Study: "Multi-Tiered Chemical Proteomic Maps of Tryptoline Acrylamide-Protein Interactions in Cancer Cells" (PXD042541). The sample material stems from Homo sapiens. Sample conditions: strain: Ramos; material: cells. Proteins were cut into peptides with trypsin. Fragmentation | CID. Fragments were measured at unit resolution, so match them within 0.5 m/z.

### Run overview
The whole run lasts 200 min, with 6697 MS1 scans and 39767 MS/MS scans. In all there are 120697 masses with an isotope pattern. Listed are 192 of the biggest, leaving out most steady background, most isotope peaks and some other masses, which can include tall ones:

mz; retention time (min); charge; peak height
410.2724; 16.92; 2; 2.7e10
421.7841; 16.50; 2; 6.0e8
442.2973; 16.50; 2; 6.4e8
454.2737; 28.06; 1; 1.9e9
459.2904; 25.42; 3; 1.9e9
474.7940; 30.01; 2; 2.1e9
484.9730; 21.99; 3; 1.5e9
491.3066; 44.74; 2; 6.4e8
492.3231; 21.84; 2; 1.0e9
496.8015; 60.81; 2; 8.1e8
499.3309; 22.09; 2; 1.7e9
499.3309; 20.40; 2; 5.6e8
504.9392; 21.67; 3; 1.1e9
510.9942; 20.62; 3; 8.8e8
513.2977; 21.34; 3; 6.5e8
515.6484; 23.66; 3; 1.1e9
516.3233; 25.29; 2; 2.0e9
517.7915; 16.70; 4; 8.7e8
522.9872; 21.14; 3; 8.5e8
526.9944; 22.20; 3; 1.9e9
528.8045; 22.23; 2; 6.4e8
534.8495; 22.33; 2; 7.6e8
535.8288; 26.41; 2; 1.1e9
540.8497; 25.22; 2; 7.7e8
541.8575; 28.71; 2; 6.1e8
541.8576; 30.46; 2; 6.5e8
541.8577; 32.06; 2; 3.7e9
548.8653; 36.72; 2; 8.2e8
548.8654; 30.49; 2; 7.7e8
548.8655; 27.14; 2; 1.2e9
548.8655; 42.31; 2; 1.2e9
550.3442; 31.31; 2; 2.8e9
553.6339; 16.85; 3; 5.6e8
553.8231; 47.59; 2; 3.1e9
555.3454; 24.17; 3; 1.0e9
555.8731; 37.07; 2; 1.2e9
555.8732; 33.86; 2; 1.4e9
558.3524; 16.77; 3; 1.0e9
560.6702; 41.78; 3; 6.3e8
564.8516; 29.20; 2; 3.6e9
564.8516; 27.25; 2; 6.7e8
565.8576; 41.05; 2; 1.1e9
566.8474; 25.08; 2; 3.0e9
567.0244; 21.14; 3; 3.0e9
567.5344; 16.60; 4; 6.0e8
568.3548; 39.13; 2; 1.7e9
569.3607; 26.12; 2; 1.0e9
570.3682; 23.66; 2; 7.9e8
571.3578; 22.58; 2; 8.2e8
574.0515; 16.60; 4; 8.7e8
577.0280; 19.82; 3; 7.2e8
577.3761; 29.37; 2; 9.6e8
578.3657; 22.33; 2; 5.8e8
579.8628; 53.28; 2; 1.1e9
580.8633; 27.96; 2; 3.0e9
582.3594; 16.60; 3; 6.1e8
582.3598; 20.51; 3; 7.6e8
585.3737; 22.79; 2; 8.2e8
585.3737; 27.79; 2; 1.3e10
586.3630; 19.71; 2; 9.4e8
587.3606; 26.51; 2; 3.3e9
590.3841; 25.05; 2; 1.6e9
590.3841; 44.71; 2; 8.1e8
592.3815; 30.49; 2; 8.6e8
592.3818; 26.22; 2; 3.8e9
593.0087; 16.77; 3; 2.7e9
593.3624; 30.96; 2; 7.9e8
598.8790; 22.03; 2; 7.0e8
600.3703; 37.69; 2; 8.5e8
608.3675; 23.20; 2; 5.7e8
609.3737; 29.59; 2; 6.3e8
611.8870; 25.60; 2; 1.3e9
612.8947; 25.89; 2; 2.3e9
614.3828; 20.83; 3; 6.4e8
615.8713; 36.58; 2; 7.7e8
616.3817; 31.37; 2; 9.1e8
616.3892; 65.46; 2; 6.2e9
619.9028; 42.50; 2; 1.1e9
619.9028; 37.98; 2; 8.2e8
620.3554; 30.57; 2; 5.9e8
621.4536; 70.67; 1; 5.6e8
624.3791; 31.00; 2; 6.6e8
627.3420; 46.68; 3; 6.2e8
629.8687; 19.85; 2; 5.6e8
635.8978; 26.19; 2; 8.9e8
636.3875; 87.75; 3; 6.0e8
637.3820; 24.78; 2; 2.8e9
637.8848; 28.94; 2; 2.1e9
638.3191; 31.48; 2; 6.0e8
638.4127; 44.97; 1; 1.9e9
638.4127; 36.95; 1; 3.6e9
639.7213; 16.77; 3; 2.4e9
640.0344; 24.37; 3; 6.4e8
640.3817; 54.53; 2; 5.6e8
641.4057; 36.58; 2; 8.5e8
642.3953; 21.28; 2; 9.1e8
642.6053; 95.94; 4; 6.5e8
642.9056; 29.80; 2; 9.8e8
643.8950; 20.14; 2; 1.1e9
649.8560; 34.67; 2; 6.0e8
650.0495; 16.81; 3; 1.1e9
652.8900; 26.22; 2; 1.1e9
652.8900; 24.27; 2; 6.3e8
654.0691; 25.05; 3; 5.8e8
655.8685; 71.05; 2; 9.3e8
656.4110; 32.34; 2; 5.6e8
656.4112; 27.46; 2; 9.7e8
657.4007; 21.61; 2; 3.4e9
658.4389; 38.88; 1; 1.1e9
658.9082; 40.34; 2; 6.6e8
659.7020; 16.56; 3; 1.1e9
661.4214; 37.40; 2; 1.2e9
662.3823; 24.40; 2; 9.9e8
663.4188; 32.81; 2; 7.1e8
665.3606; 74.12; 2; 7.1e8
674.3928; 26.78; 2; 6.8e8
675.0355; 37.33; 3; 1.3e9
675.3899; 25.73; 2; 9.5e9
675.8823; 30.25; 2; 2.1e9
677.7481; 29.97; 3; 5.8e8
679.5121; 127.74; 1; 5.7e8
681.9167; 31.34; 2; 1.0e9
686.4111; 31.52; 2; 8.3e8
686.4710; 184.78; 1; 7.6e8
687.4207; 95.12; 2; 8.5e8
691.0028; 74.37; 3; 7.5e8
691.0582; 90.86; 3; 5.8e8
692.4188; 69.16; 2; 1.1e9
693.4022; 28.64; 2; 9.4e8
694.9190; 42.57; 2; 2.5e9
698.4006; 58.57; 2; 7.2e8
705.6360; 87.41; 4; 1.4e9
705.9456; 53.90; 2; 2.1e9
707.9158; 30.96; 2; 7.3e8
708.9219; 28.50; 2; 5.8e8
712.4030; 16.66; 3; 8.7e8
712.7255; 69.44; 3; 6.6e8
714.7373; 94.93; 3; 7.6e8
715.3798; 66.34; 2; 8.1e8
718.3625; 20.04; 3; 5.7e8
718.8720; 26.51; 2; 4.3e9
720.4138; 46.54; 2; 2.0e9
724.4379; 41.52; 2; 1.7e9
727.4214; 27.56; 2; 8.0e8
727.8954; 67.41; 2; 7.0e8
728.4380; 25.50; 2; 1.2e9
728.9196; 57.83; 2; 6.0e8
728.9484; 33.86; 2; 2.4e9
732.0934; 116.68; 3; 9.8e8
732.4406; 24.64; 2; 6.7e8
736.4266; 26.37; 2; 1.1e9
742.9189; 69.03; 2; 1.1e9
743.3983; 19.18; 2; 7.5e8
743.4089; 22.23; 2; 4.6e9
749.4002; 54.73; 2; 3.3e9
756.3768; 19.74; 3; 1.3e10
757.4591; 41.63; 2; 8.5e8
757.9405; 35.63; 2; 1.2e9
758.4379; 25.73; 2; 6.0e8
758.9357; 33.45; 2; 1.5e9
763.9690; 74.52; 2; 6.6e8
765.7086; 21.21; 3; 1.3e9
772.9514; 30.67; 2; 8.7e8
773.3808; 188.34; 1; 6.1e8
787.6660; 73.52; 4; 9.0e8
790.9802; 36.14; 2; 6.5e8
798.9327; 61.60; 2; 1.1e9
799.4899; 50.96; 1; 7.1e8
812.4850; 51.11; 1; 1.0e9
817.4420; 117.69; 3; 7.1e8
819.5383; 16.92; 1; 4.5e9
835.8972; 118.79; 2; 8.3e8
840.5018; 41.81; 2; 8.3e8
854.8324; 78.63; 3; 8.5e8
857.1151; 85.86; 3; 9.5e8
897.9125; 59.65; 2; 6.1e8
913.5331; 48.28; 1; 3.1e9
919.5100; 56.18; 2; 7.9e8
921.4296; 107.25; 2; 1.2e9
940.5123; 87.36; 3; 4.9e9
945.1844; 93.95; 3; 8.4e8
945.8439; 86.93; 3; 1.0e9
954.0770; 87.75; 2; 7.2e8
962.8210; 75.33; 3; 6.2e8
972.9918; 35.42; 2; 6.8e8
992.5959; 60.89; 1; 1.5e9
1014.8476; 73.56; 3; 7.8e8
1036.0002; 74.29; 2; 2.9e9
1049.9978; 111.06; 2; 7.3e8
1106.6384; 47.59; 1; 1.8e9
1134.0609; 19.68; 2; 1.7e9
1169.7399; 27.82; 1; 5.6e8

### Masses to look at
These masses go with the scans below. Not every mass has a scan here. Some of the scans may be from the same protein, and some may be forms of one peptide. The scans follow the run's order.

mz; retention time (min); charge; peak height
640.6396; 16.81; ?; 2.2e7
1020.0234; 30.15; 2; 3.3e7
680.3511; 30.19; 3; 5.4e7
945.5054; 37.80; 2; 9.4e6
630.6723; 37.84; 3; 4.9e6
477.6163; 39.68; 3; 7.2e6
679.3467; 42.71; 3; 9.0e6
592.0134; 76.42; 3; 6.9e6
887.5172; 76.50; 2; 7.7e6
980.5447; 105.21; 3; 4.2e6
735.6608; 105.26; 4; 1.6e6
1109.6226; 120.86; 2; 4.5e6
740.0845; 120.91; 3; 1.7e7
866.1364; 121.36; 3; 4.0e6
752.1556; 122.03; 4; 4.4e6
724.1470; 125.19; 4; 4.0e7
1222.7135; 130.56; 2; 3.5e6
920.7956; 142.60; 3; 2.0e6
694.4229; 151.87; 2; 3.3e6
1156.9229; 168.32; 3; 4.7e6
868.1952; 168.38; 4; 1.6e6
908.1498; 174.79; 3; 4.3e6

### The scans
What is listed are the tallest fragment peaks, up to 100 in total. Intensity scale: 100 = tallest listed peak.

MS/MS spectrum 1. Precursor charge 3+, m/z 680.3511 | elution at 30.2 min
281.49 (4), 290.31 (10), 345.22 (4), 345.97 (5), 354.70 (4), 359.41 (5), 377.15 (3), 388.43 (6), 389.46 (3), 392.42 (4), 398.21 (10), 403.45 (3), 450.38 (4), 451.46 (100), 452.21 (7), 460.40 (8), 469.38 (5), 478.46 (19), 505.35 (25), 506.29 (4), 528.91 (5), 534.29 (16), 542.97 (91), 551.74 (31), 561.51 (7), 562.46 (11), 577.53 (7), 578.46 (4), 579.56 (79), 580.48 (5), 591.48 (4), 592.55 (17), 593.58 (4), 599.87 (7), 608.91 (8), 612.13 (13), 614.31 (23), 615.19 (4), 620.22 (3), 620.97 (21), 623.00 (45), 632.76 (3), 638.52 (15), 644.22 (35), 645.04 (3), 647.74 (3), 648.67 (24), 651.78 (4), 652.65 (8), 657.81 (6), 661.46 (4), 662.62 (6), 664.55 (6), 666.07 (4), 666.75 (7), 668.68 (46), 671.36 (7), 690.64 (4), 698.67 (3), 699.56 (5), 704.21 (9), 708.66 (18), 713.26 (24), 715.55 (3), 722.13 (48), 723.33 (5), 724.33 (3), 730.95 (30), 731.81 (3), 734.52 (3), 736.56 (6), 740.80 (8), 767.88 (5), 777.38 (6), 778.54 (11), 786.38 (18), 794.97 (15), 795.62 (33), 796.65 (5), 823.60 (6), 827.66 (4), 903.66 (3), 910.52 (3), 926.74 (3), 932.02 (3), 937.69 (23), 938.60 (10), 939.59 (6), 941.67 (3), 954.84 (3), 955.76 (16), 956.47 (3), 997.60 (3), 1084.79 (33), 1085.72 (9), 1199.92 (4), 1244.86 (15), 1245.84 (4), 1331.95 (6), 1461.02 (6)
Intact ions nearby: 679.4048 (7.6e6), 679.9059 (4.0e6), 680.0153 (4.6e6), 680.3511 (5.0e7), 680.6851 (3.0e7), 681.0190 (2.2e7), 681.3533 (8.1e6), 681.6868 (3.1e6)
Fragment ions:
451.46 → y1 +K(+304.21)
579.56 → y2 +Q
290.31 → y2++
708.66 → y3 +E
795.62 → y4 +S
955.76 → y5 +C(+57.02)
478.46 → y5++
551.74 → y6++ +F
652.65 → y8++ +SN
392.42 → b1 +(+304.21)-S
505.35 → b2 +L
592.55 → b3 +S
736.56 → b5 +SG
823.60 → b6 +S
937.69 → b7 +N
1084.79 → b8 +F
542.97 → b8++
1244.86 → b9 +C(+57.02)
623.00 → b9++
730.95 → b11++ +SE
794.97 → b12++ +Q
561.51 → y2-H2O
562.46 → y2-NH3
690.64 → y3-H2O
778.54 → y4-NH3
460.40 → b7-H2O++
722.13 → b11-H2O++
506.29 → b2 isotope
580.48 → y2 isotope
593.58 → b3 isotope
796.65 → y4 isotope
1085.72 → b8 isotope
1245.84 → b9 isotope
Peptide call: (+304.21)-SLSSGSNFC(+57.02)SEQK(+304.21) [confident, 99%]
From: Methyl-CpG-binding domain protein 4 (MBD4, O95243)

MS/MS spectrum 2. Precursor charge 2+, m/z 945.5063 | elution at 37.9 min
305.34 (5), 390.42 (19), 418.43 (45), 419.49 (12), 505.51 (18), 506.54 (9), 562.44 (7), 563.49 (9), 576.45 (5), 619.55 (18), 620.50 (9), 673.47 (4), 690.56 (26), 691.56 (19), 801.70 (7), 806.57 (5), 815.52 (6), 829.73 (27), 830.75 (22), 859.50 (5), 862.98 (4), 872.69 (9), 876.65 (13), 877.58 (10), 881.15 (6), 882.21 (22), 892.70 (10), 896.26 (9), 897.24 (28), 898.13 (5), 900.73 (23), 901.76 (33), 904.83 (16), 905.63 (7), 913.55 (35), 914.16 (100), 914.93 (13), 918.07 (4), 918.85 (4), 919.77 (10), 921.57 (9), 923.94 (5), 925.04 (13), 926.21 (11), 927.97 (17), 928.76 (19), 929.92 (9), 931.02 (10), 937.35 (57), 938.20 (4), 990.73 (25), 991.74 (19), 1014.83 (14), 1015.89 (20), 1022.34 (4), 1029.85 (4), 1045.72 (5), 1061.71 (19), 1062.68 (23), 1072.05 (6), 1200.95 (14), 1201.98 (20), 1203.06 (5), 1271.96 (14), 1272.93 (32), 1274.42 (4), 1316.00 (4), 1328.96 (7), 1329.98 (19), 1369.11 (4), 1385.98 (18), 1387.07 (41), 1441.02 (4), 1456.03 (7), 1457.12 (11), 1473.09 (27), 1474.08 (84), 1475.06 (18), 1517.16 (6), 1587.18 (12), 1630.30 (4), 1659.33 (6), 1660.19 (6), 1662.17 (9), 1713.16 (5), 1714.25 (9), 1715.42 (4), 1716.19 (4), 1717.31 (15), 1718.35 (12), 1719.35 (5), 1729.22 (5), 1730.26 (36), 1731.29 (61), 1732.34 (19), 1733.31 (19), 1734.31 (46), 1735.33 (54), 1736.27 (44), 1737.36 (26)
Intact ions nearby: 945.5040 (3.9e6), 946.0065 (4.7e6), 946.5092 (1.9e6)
Fragment ions:
576.45 → y5
690.56 → y6 +N
876.65 → y8 +GE
990.73 → y9 +N
1061.71 → y10 +A
1271.96 → y12 +PL
1328.96 → y13 +G
1385.98 → y14 +G
418.43 → b1 +(+304.21)-L
505.51 → b2 +S
562.44 → b3 +G
619.55 → b4 +G
829.73 → b6 +PL
900.73 → b7 +A
1014.83 → b8 +N
1200.95 → b10 +GE
673.47 → y6-NH3
859.50 → y8-NH3
390.42 → a1
801.70 → a6
872.69 → a7
419.49 → b1 isotope
620.50 → b4 isotope
991.74 → y9 isotope
Peptide call: (+304.21)-LSGGPLANGENSNLSR [confident, 99%]
From: Zinc finger protein 318 (ZNF318, Q5VUA4)

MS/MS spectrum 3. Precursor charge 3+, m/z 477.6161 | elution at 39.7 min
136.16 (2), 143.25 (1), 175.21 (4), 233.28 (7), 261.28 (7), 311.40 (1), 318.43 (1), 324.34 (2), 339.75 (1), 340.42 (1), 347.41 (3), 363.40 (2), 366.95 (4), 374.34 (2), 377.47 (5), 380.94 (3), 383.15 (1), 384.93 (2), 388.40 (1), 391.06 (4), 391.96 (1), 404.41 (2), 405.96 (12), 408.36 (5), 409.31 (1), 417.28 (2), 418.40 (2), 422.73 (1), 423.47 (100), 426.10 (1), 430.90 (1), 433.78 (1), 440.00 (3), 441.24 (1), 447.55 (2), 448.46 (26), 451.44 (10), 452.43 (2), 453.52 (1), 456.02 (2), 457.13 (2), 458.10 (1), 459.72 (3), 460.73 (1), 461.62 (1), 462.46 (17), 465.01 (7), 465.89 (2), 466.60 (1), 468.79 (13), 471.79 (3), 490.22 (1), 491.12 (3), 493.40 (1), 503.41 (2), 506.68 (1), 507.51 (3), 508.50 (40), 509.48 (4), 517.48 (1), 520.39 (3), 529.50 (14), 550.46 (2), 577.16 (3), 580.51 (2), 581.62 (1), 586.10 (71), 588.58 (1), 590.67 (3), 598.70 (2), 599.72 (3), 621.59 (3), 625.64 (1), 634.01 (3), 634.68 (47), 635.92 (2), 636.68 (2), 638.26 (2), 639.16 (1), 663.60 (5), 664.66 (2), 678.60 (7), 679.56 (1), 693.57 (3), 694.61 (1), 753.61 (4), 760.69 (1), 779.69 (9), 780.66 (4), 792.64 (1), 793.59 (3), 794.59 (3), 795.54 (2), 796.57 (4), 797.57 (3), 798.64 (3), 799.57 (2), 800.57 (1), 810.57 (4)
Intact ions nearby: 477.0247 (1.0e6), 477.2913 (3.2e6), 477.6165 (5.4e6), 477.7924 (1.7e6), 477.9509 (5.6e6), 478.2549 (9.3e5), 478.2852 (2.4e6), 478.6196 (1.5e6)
Fragment ions:
451.44 → y1 +K(+304.21)
508.50 → y2 +G
621.59 → y3 +I
678.60 → y4 +G
408.36 → y5++ +H
465.01 → y6++ +L
529.50 → y7++ +E
586.10 → y8++ +I
634.68 → y9++ +P
423.47 → y9+++
261.28 → b2 +YP
374.34 → b3 +I
753.61 → b6 +ELH
377.47 → b6++
810.57 → b7 +G
405.96 → b7++
462.46 → b8++ +I
233.28 → a2
452.43 → y1 isotope
509.48 → y2 isotope
679.56 → y4 isotope
Peptide call: YPIELHGIGK(+304.21) [confident, 99%]
From: Methyl-CpG-binding domain protein 4 (MBD4, O95243)

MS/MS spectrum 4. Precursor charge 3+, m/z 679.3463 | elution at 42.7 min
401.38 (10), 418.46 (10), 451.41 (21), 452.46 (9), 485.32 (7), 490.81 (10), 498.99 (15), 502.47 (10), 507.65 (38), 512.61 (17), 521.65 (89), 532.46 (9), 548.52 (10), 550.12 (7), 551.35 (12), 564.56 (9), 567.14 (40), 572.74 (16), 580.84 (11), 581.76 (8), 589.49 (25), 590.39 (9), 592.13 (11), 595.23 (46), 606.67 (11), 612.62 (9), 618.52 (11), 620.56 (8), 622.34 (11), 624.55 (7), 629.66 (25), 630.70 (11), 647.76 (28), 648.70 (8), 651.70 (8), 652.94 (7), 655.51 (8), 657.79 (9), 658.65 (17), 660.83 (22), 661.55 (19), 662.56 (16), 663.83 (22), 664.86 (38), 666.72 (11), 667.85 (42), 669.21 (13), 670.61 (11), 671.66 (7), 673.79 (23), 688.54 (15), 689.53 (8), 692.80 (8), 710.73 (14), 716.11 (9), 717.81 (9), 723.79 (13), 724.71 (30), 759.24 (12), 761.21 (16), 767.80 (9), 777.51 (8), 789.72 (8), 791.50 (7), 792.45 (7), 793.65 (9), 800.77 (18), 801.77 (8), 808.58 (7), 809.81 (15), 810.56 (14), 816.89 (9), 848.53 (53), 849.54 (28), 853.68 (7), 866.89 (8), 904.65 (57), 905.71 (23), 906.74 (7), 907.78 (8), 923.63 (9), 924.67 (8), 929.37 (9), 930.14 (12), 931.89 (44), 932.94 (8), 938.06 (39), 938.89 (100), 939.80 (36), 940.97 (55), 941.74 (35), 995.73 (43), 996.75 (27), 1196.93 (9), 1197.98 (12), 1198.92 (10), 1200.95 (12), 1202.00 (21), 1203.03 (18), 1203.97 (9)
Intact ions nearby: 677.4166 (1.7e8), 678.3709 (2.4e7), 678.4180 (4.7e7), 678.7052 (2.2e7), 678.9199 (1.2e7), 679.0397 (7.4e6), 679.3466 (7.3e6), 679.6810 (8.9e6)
Fragment ions:
401.38 → y3 +PER
502.47 → y4 +T
589.49 → y5 +S
688.54 → y6 +V
848.53 → y7 +C(+57.02)
995.73 → y8 +F
567.14 → y9++ +H
624.55 → y10++ +D
418.46 → b1 +(+304.21)-I
618.52 → b3 +TV
789.72 → b5 +GN
904.65 → b6 +D
521.65 → b7++ +H
595.23 → b8++ +F
724.71 → b10++ +C(+57.02)V
931.89 → b14++
485.32 → y4-NH3
673.79 → precursor-H2O+++
590.39 → y5 isotope
689.53 → y6 isotope
849.54 → y7 isotope
905.71 → b6 isotope
996.75 → y8 isotope
Peptide call: (+304.21)-ITVGNDHFC(+57.02)VSTPER [confident, 99%]
From: Zinc finger protein 318 (ZNF318, Q5VUA4)

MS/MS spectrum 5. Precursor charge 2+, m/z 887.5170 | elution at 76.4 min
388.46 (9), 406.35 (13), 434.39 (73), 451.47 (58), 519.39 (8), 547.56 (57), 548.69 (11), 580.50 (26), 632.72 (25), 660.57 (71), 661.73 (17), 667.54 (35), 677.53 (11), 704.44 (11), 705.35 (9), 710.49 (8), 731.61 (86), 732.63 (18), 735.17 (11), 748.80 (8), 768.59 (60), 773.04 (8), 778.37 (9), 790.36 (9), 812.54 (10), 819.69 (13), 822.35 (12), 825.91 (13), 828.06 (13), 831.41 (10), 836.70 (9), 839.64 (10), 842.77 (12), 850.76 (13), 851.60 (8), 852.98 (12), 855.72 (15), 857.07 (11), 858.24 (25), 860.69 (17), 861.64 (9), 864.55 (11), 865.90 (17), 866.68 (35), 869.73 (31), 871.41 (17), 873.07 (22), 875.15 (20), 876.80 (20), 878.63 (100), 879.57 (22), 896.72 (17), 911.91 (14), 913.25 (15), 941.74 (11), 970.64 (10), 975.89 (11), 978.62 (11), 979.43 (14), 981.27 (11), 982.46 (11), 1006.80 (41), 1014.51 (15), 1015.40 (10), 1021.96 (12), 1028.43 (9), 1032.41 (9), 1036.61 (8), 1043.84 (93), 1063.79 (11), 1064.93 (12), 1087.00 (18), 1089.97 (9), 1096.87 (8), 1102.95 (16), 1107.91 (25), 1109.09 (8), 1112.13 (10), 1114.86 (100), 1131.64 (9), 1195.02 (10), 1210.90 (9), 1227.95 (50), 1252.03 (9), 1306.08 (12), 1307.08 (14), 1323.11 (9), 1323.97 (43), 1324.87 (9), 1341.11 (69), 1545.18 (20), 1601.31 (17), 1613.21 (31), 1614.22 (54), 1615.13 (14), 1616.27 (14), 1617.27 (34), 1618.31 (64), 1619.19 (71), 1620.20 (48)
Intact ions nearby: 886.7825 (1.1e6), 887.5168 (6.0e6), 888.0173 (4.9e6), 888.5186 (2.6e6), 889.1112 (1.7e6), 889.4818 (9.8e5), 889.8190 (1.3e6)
Fragment ions:
451.47 → y1 +K(+304.21)
580.50 → y2 +E
667.54 → y3 +S
768.59 → y4 +T
896.72 → y5 +Q
1043.84 → y6 +F
1114.86 → y7 +A
1227.95 → y8 +L
1341.11 → y9 +L
434.39 → b1 +(+304.21)-E
547.56 → b2 +L
660.57 → b3 +L
731.61 → b4 +A
1006.80 → b6 +FQ
1107.91 → b7 +T
1323.97 → b9 +SE
860.69 → b5-H2O
406.35 → a1
878.63 → precursor-H2O++
548.69 → b2 isotope
661.73 → b3 isotope
732.63 → b4 isotope
861.64 → b5-H2O isotope
1109.09 → b7 isotope
1324.87 → b9 isotope
Peptide call: (+304.21)-ELLAFQTSEK(+304.21) [confident, 99%]
From: Ubiquitin carboxyl-terminal hydrolase 9X (USP9X, Q93008) (or a close relative)

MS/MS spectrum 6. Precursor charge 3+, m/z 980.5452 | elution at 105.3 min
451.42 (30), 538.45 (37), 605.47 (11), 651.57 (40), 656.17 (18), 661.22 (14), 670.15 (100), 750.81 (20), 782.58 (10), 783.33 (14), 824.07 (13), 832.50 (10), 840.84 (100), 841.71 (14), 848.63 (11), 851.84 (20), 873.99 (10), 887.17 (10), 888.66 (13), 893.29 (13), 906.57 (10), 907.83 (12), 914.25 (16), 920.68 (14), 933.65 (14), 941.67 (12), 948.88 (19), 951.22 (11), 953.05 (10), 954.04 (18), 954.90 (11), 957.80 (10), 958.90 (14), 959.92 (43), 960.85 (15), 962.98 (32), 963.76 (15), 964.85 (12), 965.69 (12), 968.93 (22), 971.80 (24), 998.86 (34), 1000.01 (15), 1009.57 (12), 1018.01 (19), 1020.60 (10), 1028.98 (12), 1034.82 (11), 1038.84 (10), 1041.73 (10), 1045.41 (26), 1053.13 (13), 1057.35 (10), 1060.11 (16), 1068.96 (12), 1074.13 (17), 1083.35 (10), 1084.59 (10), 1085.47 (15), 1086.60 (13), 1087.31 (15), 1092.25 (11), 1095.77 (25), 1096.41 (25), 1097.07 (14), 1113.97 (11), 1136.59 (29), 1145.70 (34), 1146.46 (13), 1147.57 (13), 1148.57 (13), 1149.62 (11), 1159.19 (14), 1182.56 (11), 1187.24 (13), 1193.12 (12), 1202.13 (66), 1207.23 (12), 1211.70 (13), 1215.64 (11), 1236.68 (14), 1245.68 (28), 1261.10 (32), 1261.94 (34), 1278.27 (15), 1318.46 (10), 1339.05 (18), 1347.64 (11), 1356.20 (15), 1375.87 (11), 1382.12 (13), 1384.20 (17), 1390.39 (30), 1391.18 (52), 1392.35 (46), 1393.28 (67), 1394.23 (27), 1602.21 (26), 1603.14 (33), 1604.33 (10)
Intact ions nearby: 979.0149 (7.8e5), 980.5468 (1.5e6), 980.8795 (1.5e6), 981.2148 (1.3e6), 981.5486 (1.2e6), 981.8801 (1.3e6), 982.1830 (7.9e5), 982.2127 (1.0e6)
Fragment ions:
451.42 → y1 +K(+304.21)
538.45 → y2 +S
651.57 → y3 +L
750.81 → y4 +V
851.84 → y5 +T
998.86 → y6 +F
1113.97 → y7 +D
1375.87 → y9 +DF
1018.01 → y12++ +K(+304.21)PE
605.47 → b3 +(+304.21)-NGE
906.57 → b6 +TSL
1339.05 → b7 +K(+304.21)
670.15 → b7++
783.33 → b9++ +PE
840.84 → b10++ +D
914.25 → b11++ +F
971.80 → b12++ +D
1045.41 → b13++ +F
1202.13 → b16++ +TVL
888.66 → b6-H2O
1095.77 → b14++ or y7-H2O
1261.10 → y8 or y17++
1000.01 → y6 isotope
Peptide call: (+304.21)-NGETSLK(+304.21)PEDFDFTVLSK(+304.21) [confident, 99%]
From: Methyl-CpG-binding domain protein 4 (MBD4, O95243)

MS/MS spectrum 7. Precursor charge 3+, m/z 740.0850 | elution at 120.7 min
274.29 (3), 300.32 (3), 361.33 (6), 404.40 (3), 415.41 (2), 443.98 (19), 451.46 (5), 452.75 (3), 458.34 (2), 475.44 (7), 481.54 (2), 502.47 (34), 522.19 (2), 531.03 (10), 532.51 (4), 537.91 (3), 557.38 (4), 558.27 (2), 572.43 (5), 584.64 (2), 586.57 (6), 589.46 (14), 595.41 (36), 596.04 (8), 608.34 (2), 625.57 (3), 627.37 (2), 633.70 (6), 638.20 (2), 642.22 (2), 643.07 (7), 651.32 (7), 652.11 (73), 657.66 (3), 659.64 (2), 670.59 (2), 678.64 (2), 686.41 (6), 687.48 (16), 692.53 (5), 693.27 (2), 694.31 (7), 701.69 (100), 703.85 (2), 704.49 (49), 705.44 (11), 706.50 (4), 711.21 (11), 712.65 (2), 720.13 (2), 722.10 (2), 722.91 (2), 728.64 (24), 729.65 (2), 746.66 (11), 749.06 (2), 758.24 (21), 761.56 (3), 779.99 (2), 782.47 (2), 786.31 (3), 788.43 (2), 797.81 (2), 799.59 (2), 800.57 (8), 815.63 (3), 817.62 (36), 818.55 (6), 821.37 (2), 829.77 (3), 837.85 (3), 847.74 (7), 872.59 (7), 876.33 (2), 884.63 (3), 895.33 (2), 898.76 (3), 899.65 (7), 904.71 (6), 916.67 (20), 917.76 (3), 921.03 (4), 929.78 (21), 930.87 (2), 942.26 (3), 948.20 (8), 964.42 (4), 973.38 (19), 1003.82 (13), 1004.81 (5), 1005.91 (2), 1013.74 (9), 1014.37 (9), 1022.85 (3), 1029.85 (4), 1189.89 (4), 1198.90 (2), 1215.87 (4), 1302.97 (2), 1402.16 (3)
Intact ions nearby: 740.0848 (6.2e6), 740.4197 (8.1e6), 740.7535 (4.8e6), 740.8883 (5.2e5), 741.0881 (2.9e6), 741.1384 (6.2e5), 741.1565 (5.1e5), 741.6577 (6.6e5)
Fragment ions:
274.29 → y2 +VR
361.33 → y3 +S
475.44 → y4 +N
589.46 → y5 +N
704.49 → y6 +D
817.62 → y7 +L
916.67 → y8 +V
1029.85 → y9 +L
1215.87 → y11 +GE
404.40 → b1 +(+304.21)-V
532.51 → b3 +GA
633.70 → b4 +T
746.66 → b5 +L
847.74 → b6 +T
904.71 → b7 +G
1003.82 → b8 +V
502.47 → b8++
531.03 → b9++ +G
1189.89 → b10 +E
595.41 → b10++
1302.97 → b11 +L
652.11 → b11++
701.69 → b12++ +V
758.24 → b13++ +L
815.63 → b14++ +D
929.78 → b16++ +NN
973.38 → b17++ +S
572.43 → y5-NH3
687.48 → y6-NH3
799.59 → y7-H2O
800.57 → y7-NH3
728.64 → b5-H2O
1013.74 → b18-H2O++
705.44 → y6 isotope
729.65 → b5-H2O isotope
818.55 → y7 isotope
917.76 → y8 isotope
1004.81 → b8 isotope
Peptide call: (+304.21)-VGATLTGVGELVLDNNSVR [confident, 99%]
From: Mitochondrial ubiquitin ligase activator of NFKB 1 (MUL1, Q969V5)

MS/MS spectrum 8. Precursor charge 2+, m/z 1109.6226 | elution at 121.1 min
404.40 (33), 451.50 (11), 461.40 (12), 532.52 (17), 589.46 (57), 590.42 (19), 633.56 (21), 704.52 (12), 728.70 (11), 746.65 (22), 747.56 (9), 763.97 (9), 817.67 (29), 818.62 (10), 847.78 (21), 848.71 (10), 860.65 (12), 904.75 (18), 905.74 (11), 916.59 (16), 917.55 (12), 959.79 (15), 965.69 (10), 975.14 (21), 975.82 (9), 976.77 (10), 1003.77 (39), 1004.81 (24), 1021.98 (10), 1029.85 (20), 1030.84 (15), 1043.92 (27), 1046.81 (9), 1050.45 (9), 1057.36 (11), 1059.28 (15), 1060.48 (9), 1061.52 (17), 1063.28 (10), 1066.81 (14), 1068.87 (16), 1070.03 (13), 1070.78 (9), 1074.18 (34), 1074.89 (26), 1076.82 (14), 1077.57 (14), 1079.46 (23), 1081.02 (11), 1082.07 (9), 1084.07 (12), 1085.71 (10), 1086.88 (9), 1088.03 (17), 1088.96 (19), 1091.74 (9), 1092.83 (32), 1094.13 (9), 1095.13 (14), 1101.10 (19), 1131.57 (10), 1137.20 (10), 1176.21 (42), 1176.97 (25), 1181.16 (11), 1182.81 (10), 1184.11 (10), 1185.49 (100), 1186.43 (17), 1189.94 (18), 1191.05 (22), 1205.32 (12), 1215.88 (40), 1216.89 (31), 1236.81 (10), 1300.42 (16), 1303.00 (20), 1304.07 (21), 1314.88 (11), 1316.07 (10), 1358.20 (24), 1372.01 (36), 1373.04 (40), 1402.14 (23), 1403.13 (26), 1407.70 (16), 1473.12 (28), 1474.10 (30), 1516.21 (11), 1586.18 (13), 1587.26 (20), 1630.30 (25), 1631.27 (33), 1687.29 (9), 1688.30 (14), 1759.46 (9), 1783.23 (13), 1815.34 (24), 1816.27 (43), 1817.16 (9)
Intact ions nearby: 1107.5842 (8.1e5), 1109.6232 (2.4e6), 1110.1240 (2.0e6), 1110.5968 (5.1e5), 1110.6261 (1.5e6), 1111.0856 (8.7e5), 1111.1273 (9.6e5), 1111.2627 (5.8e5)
Same neutral mass as scan 7, in a different charge state and at about the same time. Recurring here: scan 7's b10, b11, y5, y6, y7, y8, y9 and y11.
Fragment ions:
589.46 → y5
704.52 → y6 +D
817.67 → y7 +L
916.59 → y8 +V
1029.85 → y9 +L
1215.88 → y11 +GE
1314.88 → y12 +V
1372.01 → y13 +G
1473.12 → y14 +T
1586.18 → y15 +L
1687.29 → y16 +T
1815.34 → y18 +GA
404.40 → b1 +(+304.21)-V
461.40 → b2 +G
532.52 → b3 +A
633.56 → b4 +T
746.65 → b5 +L
847.78 → b6 +T
904.75 → b7 +G
1003.77 → b8 +V
1189.94 → b10 +GE
1303.00 → b11 +L
1402.14 → b12 +V
1630.30 → b14 +LD
728.70 → b5-H2O
975.82 → a8
1101.10 → precursor-H2O++
590.42 → y5 isotope
747.56 → b5 isotope
818.62 → y7 isotope
848.71 → b6 isotope
905.74 → b7 isotope
917.55 → y8 isotope
1004.81 → b8 isotope
1030.84 → y9 isotope
1216.89 → y11 isotope
1316.07 → y12 isotope
1474.10 → y14 isotope
Peptide call: (+304.21)-VGATLTGVGELVLDNNSVR [confident, 99%]
From: Mitochondrial ubiquitin ligase activator of NFKB 1 (MUL1, Q969V5)

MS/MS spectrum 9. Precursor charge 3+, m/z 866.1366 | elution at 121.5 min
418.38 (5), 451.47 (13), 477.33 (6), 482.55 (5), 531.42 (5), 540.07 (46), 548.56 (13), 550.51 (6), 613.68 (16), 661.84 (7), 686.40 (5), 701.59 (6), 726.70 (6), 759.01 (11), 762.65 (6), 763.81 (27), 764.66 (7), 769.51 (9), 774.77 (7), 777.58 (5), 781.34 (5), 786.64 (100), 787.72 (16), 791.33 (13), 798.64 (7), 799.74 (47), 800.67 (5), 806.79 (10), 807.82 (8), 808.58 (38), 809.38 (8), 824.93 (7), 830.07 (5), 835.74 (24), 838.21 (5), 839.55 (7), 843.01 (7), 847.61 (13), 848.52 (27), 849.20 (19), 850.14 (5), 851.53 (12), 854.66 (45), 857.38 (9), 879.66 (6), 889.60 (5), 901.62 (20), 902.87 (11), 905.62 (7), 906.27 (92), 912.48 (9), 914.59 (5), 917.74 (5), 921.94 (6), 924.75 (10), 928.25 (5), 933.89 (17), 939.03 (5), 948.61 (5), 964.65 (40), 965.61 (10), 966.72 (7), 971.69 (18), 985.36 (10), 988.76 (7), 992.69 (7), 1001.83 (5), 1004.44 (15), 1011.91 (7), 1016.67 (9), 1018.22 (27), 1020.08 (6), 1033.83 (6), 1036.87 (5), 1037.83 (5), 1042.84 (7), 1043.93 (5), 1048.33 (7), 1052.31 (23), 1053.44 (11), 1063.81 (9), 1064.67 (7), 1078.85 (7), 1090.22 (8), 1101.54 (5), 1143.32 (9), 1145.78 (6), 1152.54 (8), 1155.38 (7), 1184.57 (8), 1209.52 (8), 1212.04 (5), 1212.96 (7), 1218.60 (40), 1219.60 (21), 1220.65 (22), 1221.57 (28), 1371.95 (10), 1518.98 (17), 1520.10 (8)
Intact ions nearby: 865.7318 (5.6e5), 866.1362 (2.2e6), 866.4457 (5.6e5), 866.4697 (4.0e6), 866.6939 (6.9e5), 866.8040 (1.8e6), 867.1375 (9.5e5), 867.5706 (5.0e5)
Fragment ions:
786.64 → y6
901.62 → y7 +D
451.47 → y7++
1016.67 → y8 +D
1145.78 → y9 +E
1371.95 → y11 +PE
1518.98 → y12 +F
1033.83 → y14++ +K(+304.21)D
1090.22 → y15++ +L
418.38 → b1 +(+304.21)-I
531.42 → b2 +L
1078.85 → b4 +K(+304.21)D
540.07 → b4++
613.68 → b5++ +F
791.33 → b8++ +PEE
848.52 → b9++ +D
906.27 → b10++ +D
1155.38 → b14++
1212.04 → b15++ +L
769.51 → y6-NH3
787.72 → y6 isotope
1520.10 → y12 isotope
Peptide call: (+304.21)-ILK(+304.21)DFPEEDDPTNWLR [confident, 99%]
From: Neutrophil cytosol factor 4 (NCF4, Q15080)

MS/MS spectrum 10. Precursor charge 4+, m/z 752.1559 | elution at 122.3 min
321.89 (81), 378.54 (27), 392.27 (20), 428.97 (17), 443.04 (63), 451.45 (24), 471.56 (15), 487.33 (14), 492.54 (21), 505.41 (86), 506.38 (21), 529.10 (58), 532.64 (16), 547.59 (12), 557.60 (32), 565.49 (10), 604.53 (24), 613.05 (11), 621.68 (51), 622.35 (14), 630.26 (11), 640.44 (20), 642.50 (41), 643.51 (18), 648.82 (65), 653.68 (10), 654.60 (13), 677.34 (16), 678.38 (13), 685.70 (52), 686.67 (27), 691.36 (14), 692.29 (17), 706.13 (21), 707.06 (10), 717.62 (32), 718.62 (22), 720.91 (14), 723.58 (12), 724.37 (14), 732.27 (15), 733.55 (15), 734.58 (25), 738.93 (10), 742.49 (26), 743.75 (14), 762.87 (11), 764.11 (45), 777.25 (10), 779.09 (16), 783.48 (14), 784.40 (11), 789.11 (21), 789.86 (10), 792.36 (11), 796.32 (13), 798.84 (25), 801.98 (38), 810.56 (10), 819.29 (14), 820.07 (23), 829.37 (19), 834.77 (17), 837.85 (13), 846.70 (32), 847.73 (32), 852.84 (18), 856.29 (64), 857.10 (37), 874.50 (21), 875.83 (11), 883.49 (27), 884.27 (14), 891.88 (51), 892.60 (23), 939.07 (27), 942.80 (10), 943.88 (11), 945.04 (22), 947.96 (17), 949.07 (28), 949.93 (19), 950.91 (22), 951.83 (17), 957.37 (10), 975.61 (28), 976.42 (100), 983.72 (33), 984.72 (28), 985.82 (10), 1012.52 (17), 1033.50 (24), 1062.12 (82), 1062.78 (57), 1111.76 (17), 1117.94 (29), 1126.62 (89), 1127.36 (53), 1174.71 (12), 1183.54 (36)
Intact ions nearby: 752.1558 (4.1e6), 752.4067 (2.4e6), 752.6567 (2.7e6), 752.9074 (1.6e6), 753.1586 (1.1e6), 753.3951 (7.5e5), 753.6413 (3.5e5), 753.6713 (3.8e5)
Fragment ions:
505.41 → y4
604.53 → y5 +V
717.62 → y6 +L
846.70 → y7 +E
983.72 → y8 +H
1111.76 → y9 +Q
706.13 → y12++ +DAL
819.29 → y14++ +LL
975.61 → y17++ +GQQ
642.50 → b3 +(+304.21)-SIH
321.89 → b3++
378.54 → b4++ +L
443.04 → b5++ +E
471.56 → b6++ +G
529.10 → b7++ +D
557.60 → b8++ +G
621.68 → b9++ +Q
685.70 → b10++ +Q
798.84 → b12++ +LL
856.29 → b13++ +D
891.88 → b14++ +A
764.11 → b18+++
506.38 → y4 isotope
643.51 → b3 isotope
Peptide call: (+304.21)-SIHLEGDGQQLLDALQHELVTTQR [confident, 99%]
From: HAUS augmin-like complex subunit 8 (HAUS8, Q9BT25)

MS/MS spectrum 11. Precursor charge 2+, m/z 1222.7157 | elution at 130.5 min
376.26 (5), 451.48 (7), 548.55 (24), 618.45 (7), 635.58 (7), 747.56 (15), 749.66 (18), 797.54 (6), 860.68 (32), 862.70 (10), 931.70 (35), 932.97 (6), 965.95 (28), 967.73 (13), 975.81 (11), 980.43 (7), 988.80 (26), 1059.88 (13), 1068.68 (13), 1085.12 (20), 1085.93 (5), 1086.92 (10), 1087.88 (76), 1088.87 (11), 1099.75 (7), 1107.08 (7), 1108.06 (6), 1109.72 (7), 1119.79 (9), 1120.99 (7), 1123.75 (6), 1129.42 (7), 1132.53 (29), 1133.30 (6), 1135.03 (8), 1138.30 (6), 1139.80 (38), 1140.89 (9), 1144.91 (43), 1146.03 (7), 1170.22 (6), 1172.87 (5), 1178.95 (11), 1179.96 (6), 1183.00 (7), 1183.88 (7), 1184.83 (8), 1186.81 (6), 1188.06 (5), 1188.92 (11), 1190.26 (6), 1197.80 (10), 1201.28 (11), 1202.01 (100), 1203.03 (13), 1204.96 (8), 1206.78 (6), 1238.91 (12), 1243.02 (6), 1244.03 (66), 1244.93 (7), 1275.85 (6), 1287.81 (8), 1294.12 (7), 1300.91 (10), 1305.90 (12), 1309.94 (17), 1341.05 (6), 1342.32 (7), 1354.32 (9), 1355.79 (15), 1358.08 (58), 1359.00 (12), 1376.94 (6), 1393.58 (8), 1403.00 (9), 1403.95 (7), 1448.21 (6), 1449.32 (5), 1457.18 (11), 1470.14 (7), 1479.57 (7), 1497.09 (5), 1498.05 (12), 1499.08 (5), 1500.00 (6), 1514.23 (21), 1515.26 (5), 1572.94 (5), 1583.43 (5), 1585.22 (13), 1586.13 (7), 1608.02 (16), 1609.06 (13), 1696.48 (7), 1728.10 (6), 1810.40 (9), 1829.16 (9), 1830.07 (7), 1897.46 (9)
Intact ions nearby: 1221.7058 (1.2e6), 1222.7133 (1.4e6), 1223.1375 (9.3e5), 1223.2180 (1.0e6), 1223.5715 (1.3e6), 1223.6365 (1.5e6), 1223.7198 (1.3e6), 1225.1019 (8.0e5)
Fragment ions:
451.48 → y1 +K(+304.21)
548.55 → y2 +P
635.58 → y3 +S
749.66 → y4 +N
862.70 → y5 +I
975.81 → y6 +L
1202.01 → y8 +PE
1300.91 → y9 +V
1358.08 → y10 +G
1457.18 → y11 +V
1514.23 → y12 +G
1585.22 → y13 +A
747.56 → b4
860.68 → b5 +I
931.70 → b6 +A
988.80 → b7 +G
1087.88 → b8 +V
1144.91 → b9 +G
1244.03 → b10 +V
1470.14 → b12 +PE
1810.40 → b15 +LIN
1897.46 → b16 +S
1086.92 → y7-H2O
1183.88 → y8-H2O
1184.83 → y8-NH3
1497.09 → y12-NH3
1059.88 → a8
1088.87 → b8 isotope
1146.03 → b9 isotope
1203.03 → y8 isotope
1244.93 → b10 isotope
1359.00 → y10 isotope
1515.26 → y12 isotope
1586.13 → y13 isotope
Peptide call: (+304.21)-AIEEIAGVGVPELINSPK(+304.21) [confident, 99%]
From: Fanconi anemia group D2 protein (FANCD2, Q9BXW9)

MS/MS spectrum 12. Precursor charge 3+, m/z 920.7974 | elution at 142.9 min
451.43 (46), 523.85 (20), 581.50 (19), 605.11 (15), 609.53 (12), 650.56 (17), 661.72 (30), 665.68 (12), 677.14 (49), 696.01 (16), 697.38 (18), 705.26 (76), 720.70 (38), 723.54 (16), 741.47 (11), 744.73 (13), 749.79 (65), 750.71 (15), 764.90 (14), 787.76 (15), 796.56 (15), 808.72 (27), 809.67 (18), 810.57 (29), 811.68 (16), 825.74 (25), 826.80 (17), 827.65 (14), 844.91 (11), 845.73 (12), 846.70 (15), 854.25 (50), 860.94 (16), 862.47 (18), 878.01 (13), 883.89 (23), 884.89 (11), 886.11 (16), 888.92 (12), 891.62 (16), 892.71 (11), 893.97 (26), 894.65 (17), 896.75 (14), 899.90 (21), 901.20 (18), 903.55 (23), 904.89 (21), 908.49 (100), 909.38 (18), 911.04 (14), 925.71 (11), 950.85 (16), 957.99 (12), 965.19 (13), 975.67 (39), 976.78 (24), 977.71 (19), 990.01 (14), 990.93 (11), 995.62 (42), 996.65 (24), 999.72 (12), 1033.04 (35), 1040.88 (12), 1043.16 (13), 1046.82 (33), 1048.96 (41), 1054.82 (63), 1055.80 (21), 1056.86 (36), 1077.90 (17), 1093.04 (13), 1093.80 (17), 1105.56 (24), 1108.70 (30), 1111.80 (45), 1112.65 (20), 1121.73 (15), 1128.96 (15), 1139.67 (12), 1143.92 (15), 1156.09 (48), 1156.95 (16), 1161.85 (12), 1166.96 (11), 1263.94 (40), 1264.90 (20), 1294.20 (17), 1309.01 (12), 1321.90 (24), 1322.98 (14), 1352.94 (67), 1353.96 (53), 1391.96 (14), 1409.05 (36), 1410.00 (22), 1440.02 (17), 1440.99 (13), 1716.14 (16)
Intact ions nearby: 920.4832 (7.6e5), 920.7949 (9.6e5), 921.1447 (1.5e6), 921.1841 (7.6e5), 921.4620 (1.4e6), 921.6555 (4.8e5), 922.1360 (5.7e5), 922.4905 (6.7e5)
Fragment ions:
697.38 → y5
810.57 → y6 +L
995.62 → y8 +GQ
1108.70 → y9 +L
1352.94 → y11 +PF
677.14 → y11++
1440.02 → y12 +S
720.70 → y12++
825.74 → y14++ +PL
854.25 → y15++ +G
581.50 → b2 +(+304.21)-YI
925.71 → b5 +SQE
1054.82 → b6 +E
1111.80 → b7 +G
1321.90 → b9 +PL
661.72 → b9++
1409.05 → b10 +S
705.26 → b10++
883.89 → b13++ +PFL
1033.04 → b16++ +GQL
650.56 → b3-H2O
1093.80 → b7-H2O
744.73 → b11-H2O++
811.68 → y6 isotope
996.65 → y8 isotope
1055.80 → b6 isotope
1112.65 → b7 isotope
1322.98 → b9 isotope
1353.96 → y11 isotope
1410.00 → b10 isotope
1440.99 → y12 isotope
Peptide call: (+304.21)-YISQEEGPLSPFLGQLDEDYR [confident, 99%]
From: Zinc finger protein 318 (ZNF318, Q5VUA4)

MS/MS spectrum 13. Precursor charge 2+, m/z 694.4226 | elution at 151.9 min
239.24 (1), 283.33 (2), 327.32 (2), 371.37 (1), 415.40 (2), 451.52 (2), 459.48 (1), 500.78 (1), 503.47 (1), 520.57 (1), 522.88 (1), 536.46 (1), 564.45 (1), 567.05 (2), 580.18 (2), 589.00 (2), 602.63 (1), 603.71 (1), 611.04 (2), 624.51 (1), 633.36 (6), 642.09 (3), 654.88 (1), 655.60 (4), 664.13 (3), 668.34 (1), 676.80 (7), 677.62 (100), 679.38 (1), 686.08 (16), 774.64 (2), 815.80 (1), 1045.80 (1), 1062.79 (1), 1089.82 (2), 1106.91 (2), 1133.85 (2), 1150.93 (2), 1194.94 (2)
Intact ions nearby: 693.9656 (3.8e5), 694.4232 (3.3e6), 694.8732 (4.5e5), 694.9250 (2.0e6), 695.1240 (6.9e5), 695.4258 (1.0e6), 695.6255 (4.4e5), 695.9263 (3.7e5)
Fragment ions: none
Peptide call: unknown

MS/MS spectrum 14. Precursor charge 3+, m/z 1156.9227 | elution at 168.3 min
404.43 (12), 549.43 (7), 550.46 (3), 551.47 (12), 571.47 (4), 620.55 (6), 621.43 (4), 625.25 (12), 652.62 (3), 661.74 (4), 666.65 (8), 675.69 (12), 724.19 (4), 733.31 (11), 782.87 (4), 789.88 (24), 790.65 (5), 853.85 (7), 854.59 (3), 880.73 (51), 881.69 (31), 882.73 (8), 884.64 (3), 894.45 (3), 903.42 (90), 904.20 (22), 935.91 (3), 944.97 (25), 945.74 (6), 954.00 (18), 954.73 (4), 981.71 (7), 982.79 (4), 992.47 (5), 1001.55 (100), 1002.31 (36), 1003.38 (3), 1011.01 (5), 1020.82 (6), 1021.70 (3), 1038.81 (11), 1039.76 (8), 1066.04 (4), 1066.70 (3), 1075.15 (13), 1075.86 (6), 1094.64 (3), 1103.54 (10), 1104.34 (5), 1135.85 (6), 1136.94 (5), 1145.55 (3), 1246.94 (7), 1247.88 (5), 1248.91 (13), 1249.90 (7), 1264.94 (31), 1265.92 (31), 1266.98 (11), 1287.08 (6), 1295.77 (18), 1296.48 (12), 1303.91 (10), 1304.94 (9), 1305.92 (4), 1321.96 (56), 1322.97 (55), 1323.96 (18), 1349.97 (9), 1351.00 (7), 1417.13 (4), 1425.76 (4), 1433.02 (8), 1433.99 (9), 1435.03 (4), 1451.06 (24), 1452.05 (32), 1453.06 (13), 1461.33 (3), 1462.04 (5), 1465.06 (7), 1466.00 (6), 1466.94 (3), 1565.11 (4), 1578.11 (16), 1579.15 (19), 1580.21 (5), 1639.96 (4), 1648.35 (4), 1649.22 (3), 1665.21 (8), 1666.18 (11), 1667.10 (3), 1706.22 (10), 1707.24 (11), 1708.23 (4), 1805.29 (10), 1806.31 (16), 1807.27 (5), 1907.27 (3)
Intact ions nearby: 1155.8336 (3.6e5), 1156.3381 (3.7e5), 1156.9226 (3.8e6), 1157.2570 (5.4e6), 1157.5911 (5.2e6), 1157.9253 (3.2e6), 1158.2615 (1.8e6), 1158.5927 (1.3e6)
Fragment ions:
549.43 → y5
620.55 → y6 +A
880.73 → y8 +PY
981.71 → y9 +T
1038.81 → y10 +G
1264.94 → y12 +PE
1321.96 → y13 +G
661.74 → y13++
1451.06 → y14 +E
782.87 → y15++ +I
1665.21 → y16 +T
404.43 → b1 +(+304.21)-V
1135.85 → b7
1248.91 → b8 +L
625.25 → b8++
1349.97 → b9 +T
675.69 → b9++
1465.06 → b10 +D
733.31 → b10++
1578.11 → b11 +L
789.88 → b11++
1706.22 → b12 +Q
1805.29 → b13 +V
903.42 → b13++
1103.54 → b17++
1246.94 → y12-H2O
1303.91 → y13-H2O
944.97 → b14-H2O++
1452.05 → b24-H2O++
550.46 → y5 isotope
881.69 → y8 isotope
982.79 → y9 isotope
1039.76 → y10 isotope
1136.94 → b7 isotope
1249.90 → b8 isotope
1265.92 → y12 isotope
1304.94 → y13-H2O isotope
1322.97 → y13 isotope
1351.00 → b9 isotope
1466.00 → b10 isotope
1579.15 → b11 isotope
1707.24 → b12 isotope
Peptide call: (+304.21)-VFPNEEDLTDLQVTIEGPEGTPYAGGLFR [confident, 99%]
From: Ubiquitin-conjugating enzyme E2 S (UBE2S, Q16763)

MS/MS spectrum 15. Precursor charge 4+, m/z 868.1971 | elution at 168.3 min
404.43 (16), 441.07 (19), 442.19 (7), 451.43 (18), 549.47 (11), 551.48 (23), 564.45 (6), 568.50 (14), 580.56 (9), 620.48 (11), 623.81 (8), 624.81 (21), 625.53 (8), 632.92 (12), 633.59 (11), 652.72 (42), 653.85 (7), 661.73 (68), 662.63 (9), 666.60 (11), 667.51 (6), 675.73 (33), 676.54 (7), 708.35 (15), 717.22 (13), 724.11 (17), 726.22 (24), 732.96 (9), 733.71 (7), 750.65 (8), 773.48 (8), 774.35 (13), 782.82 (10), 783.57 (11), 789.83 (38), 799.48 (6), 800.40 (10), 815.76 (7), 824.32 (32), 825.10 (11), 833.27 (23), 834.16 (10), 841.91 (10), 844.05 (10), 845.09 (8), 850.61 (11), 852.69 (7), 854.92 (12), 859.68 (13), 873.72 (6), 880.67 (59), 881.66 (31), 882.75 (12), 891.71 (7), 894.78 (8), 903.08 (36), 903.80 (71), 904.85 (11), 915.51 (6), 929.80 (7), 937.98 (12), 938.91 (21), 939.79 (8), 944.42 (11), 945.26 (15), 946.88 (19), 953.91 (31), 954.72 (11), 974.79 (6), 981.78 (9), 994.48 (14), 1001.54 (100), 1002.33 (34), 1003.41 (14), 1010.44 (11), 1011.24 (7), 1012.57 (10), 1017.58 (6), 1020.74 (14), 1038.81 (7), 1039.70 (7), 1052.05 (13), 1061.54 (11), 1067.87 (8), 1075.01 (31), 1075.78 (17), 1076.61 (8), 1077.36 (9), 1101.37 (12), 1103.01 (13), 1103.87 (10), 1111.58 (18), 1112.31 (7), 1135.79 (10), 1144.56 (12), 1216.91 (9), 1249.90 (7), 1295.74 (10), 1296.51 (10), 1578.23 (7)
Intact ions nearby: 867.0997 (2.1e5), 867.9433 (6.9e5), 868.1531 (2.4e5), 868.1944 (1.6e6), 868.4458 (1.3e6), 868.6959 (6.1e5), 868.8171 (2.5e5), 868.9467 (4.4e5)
Fragment ions:
549.47 → y5
620.48 → y6 +A
783.57 → y7 +Y
880.67 → y8 +P
441.07 → y8++
981.78 → y9 +T
1038.81 → y10 +G
632.92 → y12++ +PE
661.73 → y13++ +G
726.22 → y14++ +E
782.82 → y15++ +I
833.27 → y16++ +T
946.88 → y18++ +QV
404.43 → b1 +(+304.21)-V
551.48 → b2 +F
891.71 → b5 +PNE
1135.79 → b7 +ED
675.73 → b9++ +LT
903.08 → b13++
953.91 → b14++ +T
1010.44 → b15++ +I
1075.01 → b16++ +E
773.48 → y15-H2O++
1020.74 → b6 or y10-H2O
881.66 → y8 isotope
Peptide call: (+304.21)-VFPNEEDLTDLQVTIEGPEGTPYAGGLFR as its M+1 isotope [probable, 90%]; or (+304.21)-VFPNEEDLTDLQ(+0.98)VTIEGPEGTPYAGGLFR [unlikely, 10%]
The extra dalton could be deamidation or an isotope peak.
From: Ubiquitin-conjugating enzyme E2 S (UBE2S, Q16763)

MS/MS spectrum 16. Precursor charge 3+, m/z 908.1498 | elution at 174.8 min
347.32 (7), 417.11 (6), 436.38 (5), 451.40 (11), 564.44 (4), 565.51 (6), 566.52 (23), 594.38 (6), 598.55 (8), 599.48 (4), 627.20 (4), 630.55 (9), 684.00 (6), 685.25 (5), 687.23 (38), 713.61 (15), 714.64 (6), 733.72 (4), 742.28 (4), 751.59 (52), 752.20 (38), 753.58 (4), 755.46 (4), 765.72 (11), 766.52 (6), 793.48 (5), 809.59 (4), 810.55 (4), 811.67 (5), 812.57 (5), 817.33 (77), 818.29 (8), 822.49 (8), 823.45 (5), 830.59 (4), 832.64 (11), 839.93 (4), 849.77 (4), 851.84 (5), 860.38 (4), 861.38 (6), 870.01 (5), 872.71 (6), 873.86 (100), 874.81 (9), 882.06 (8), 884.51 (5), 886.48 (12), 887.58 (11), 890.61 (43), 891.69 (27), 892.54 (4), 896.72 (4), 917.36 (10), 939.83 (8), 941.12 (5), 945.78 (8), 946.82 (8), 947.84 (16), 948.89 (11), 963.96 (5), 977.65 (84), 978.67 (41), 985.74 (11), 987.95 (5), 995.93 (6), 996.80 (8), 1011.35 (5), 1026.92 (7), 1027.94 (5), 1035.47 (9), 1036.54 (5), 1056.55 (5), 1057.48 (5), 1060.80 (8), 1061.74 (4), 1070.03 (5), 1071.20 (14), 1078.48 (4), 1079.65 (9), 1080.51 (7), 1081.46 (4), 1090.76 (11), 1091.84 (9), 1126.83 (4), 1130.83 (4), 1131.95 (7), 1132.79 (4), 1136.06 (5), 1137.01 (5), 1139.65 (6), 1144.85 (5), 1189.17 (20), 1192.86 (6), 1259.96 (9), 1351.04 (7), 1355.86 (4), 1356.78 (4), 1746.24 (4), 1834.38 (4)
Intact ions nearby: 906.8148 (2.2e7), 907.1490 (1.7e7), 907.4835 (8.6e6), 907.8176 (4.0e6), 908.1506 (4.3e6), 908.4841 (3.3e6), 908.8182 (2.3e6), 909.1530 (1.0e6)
Fragment ions:
347.32 → y3 +ATR
793.48 → y7
890.61 → y8 +P
977.65 → y9 +S
1090.76 → y10 +L
995.93 → y18++
733.72 → b4
832.64 → b5 +V
945.78 → b6 +L
1060.80 → b7 +D
1131.95 → b8 +A
566.52 → b8++
1259.96 → b9 +Q
630.55 → b9++
687.23 → b10++ +I
751.59 → b11++ +E
817.33 → b12++ +M
1746.24 → b13 +L
873.86 → b13++
917.36 → b14++ +S
1079.65 → y20-H2O++
1355.86 → b10-NH3
891.69 → y8 isotope
978.67 → y9 isotope
1061.74 → b7 isotope
1091.84 → y10 isotope
1132.79 → b8 isotope
1356.78 → b10-NH3 isotope
Peptide call: (+304.21)-ELADVLDAQIEMLSPFEAVATR [confident, 99%]
From: HAUS augmin-like complex subunit 8 (HAUS8, Q9BT25)

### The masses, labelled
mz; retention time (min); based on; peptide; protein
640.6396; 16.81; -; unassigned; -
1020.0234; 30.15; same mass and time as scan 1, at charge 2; (+304.21)-SLSSGSNFC(+57.02)SEQK(+304.21); MBD4
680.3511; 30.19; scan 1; (+304.21)-SLSSGSNFC(+57.02)SEQK(+304.21); MBD4
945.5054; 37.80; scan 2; (+304.21)-LSGGPLANGENSNLSR; ZNF318
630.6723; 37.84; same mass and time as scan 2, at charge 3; (+304.21)-LSGGPLANGENSNLSR; ZNF318
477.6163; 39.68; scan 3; YPIELHGIGK(+304.21); MBD4
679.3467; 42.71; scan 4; (+304.21)-ITVGNDHFC(+57.02)VSTPER; ZNF318
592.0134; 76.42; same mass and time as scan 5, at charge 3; (+304.21)-ELLAFQTSEK(+304.21); USP9X (or a close relative)
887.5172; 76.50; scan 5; (+304.21)-ELLAFQTSEK(+304.21); USP9X (or a close relative)
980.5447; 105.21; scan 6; (+304.21)-NGETSLK(+304.21)PEDFDFTVLSK(+304.21); MBD4
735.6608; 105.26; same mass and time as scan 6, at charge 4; (+304.21)-NGETSLK(+304.21)PEDFDFTVLSK(+304.21); MBD4
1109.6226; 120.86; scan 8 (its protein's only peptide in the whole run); (+304.21)-VGATLTGVGELVLDNNSVR; MUL1 (rests on one peptide)
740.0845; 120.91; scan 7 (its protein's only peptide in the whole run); (+304.21)-VGATLTGVGELVLDNNSVR; MUL1 (rests on one peptide)
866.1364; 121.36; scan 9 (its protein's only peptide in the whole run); (+304.21)-ILK(+304.21)DFPEEDDPTNWLR; NCF4 (rests on one peptide)
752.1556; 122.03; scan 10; (+304.21)-SIHLEGDGQQLLDALQHELVTTQR; HAUS8
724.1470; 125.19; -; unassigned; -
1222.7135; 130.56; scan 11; (+304.21)-AIEEIAGVGVPELINSPK(+304.21); FANCD2
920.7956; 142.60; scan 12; (+304.21)-YISQEEGPLSPFLGQLDEDYR; ZNF318
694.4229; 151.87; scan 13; unassigned; -
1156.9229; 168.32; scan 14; (+304.21)-VFPNEEDLTDLQVTIEGPEGTPYAGGLFR; UBE2S
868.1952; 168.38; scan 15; (+304.21)-VFPNEEDLTDLQVTIEGPEGTPYAGGLFR as its M+1 isotope; UBE2S
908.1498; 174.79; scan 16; (+304.21)-ELADVLDAQIEMLSPFEAVATR; HAUS8

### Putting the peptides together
- Scans 1, 3 and 6: 3 peptides of Methyl-CpG-binding domain protein 4 (MBD4, O95243). These scans cover residues 131-148, 316-328 and 530-539 of its 580 residues.
- Scans 2, 4 and 12: 3 peptides of Zinc finger protein 318 (ZNF318, Q5VUA4). These scans cover residues 150-164, 205-225 and 1591-1606 of its 2279 residues.
- Scans 10 and 16: 2 peptides of HAUS augmin-like complex subunit 8 (HAUS8, Q9BT25). These scans cover residues 207-228 and 251-274 of its 410 residues.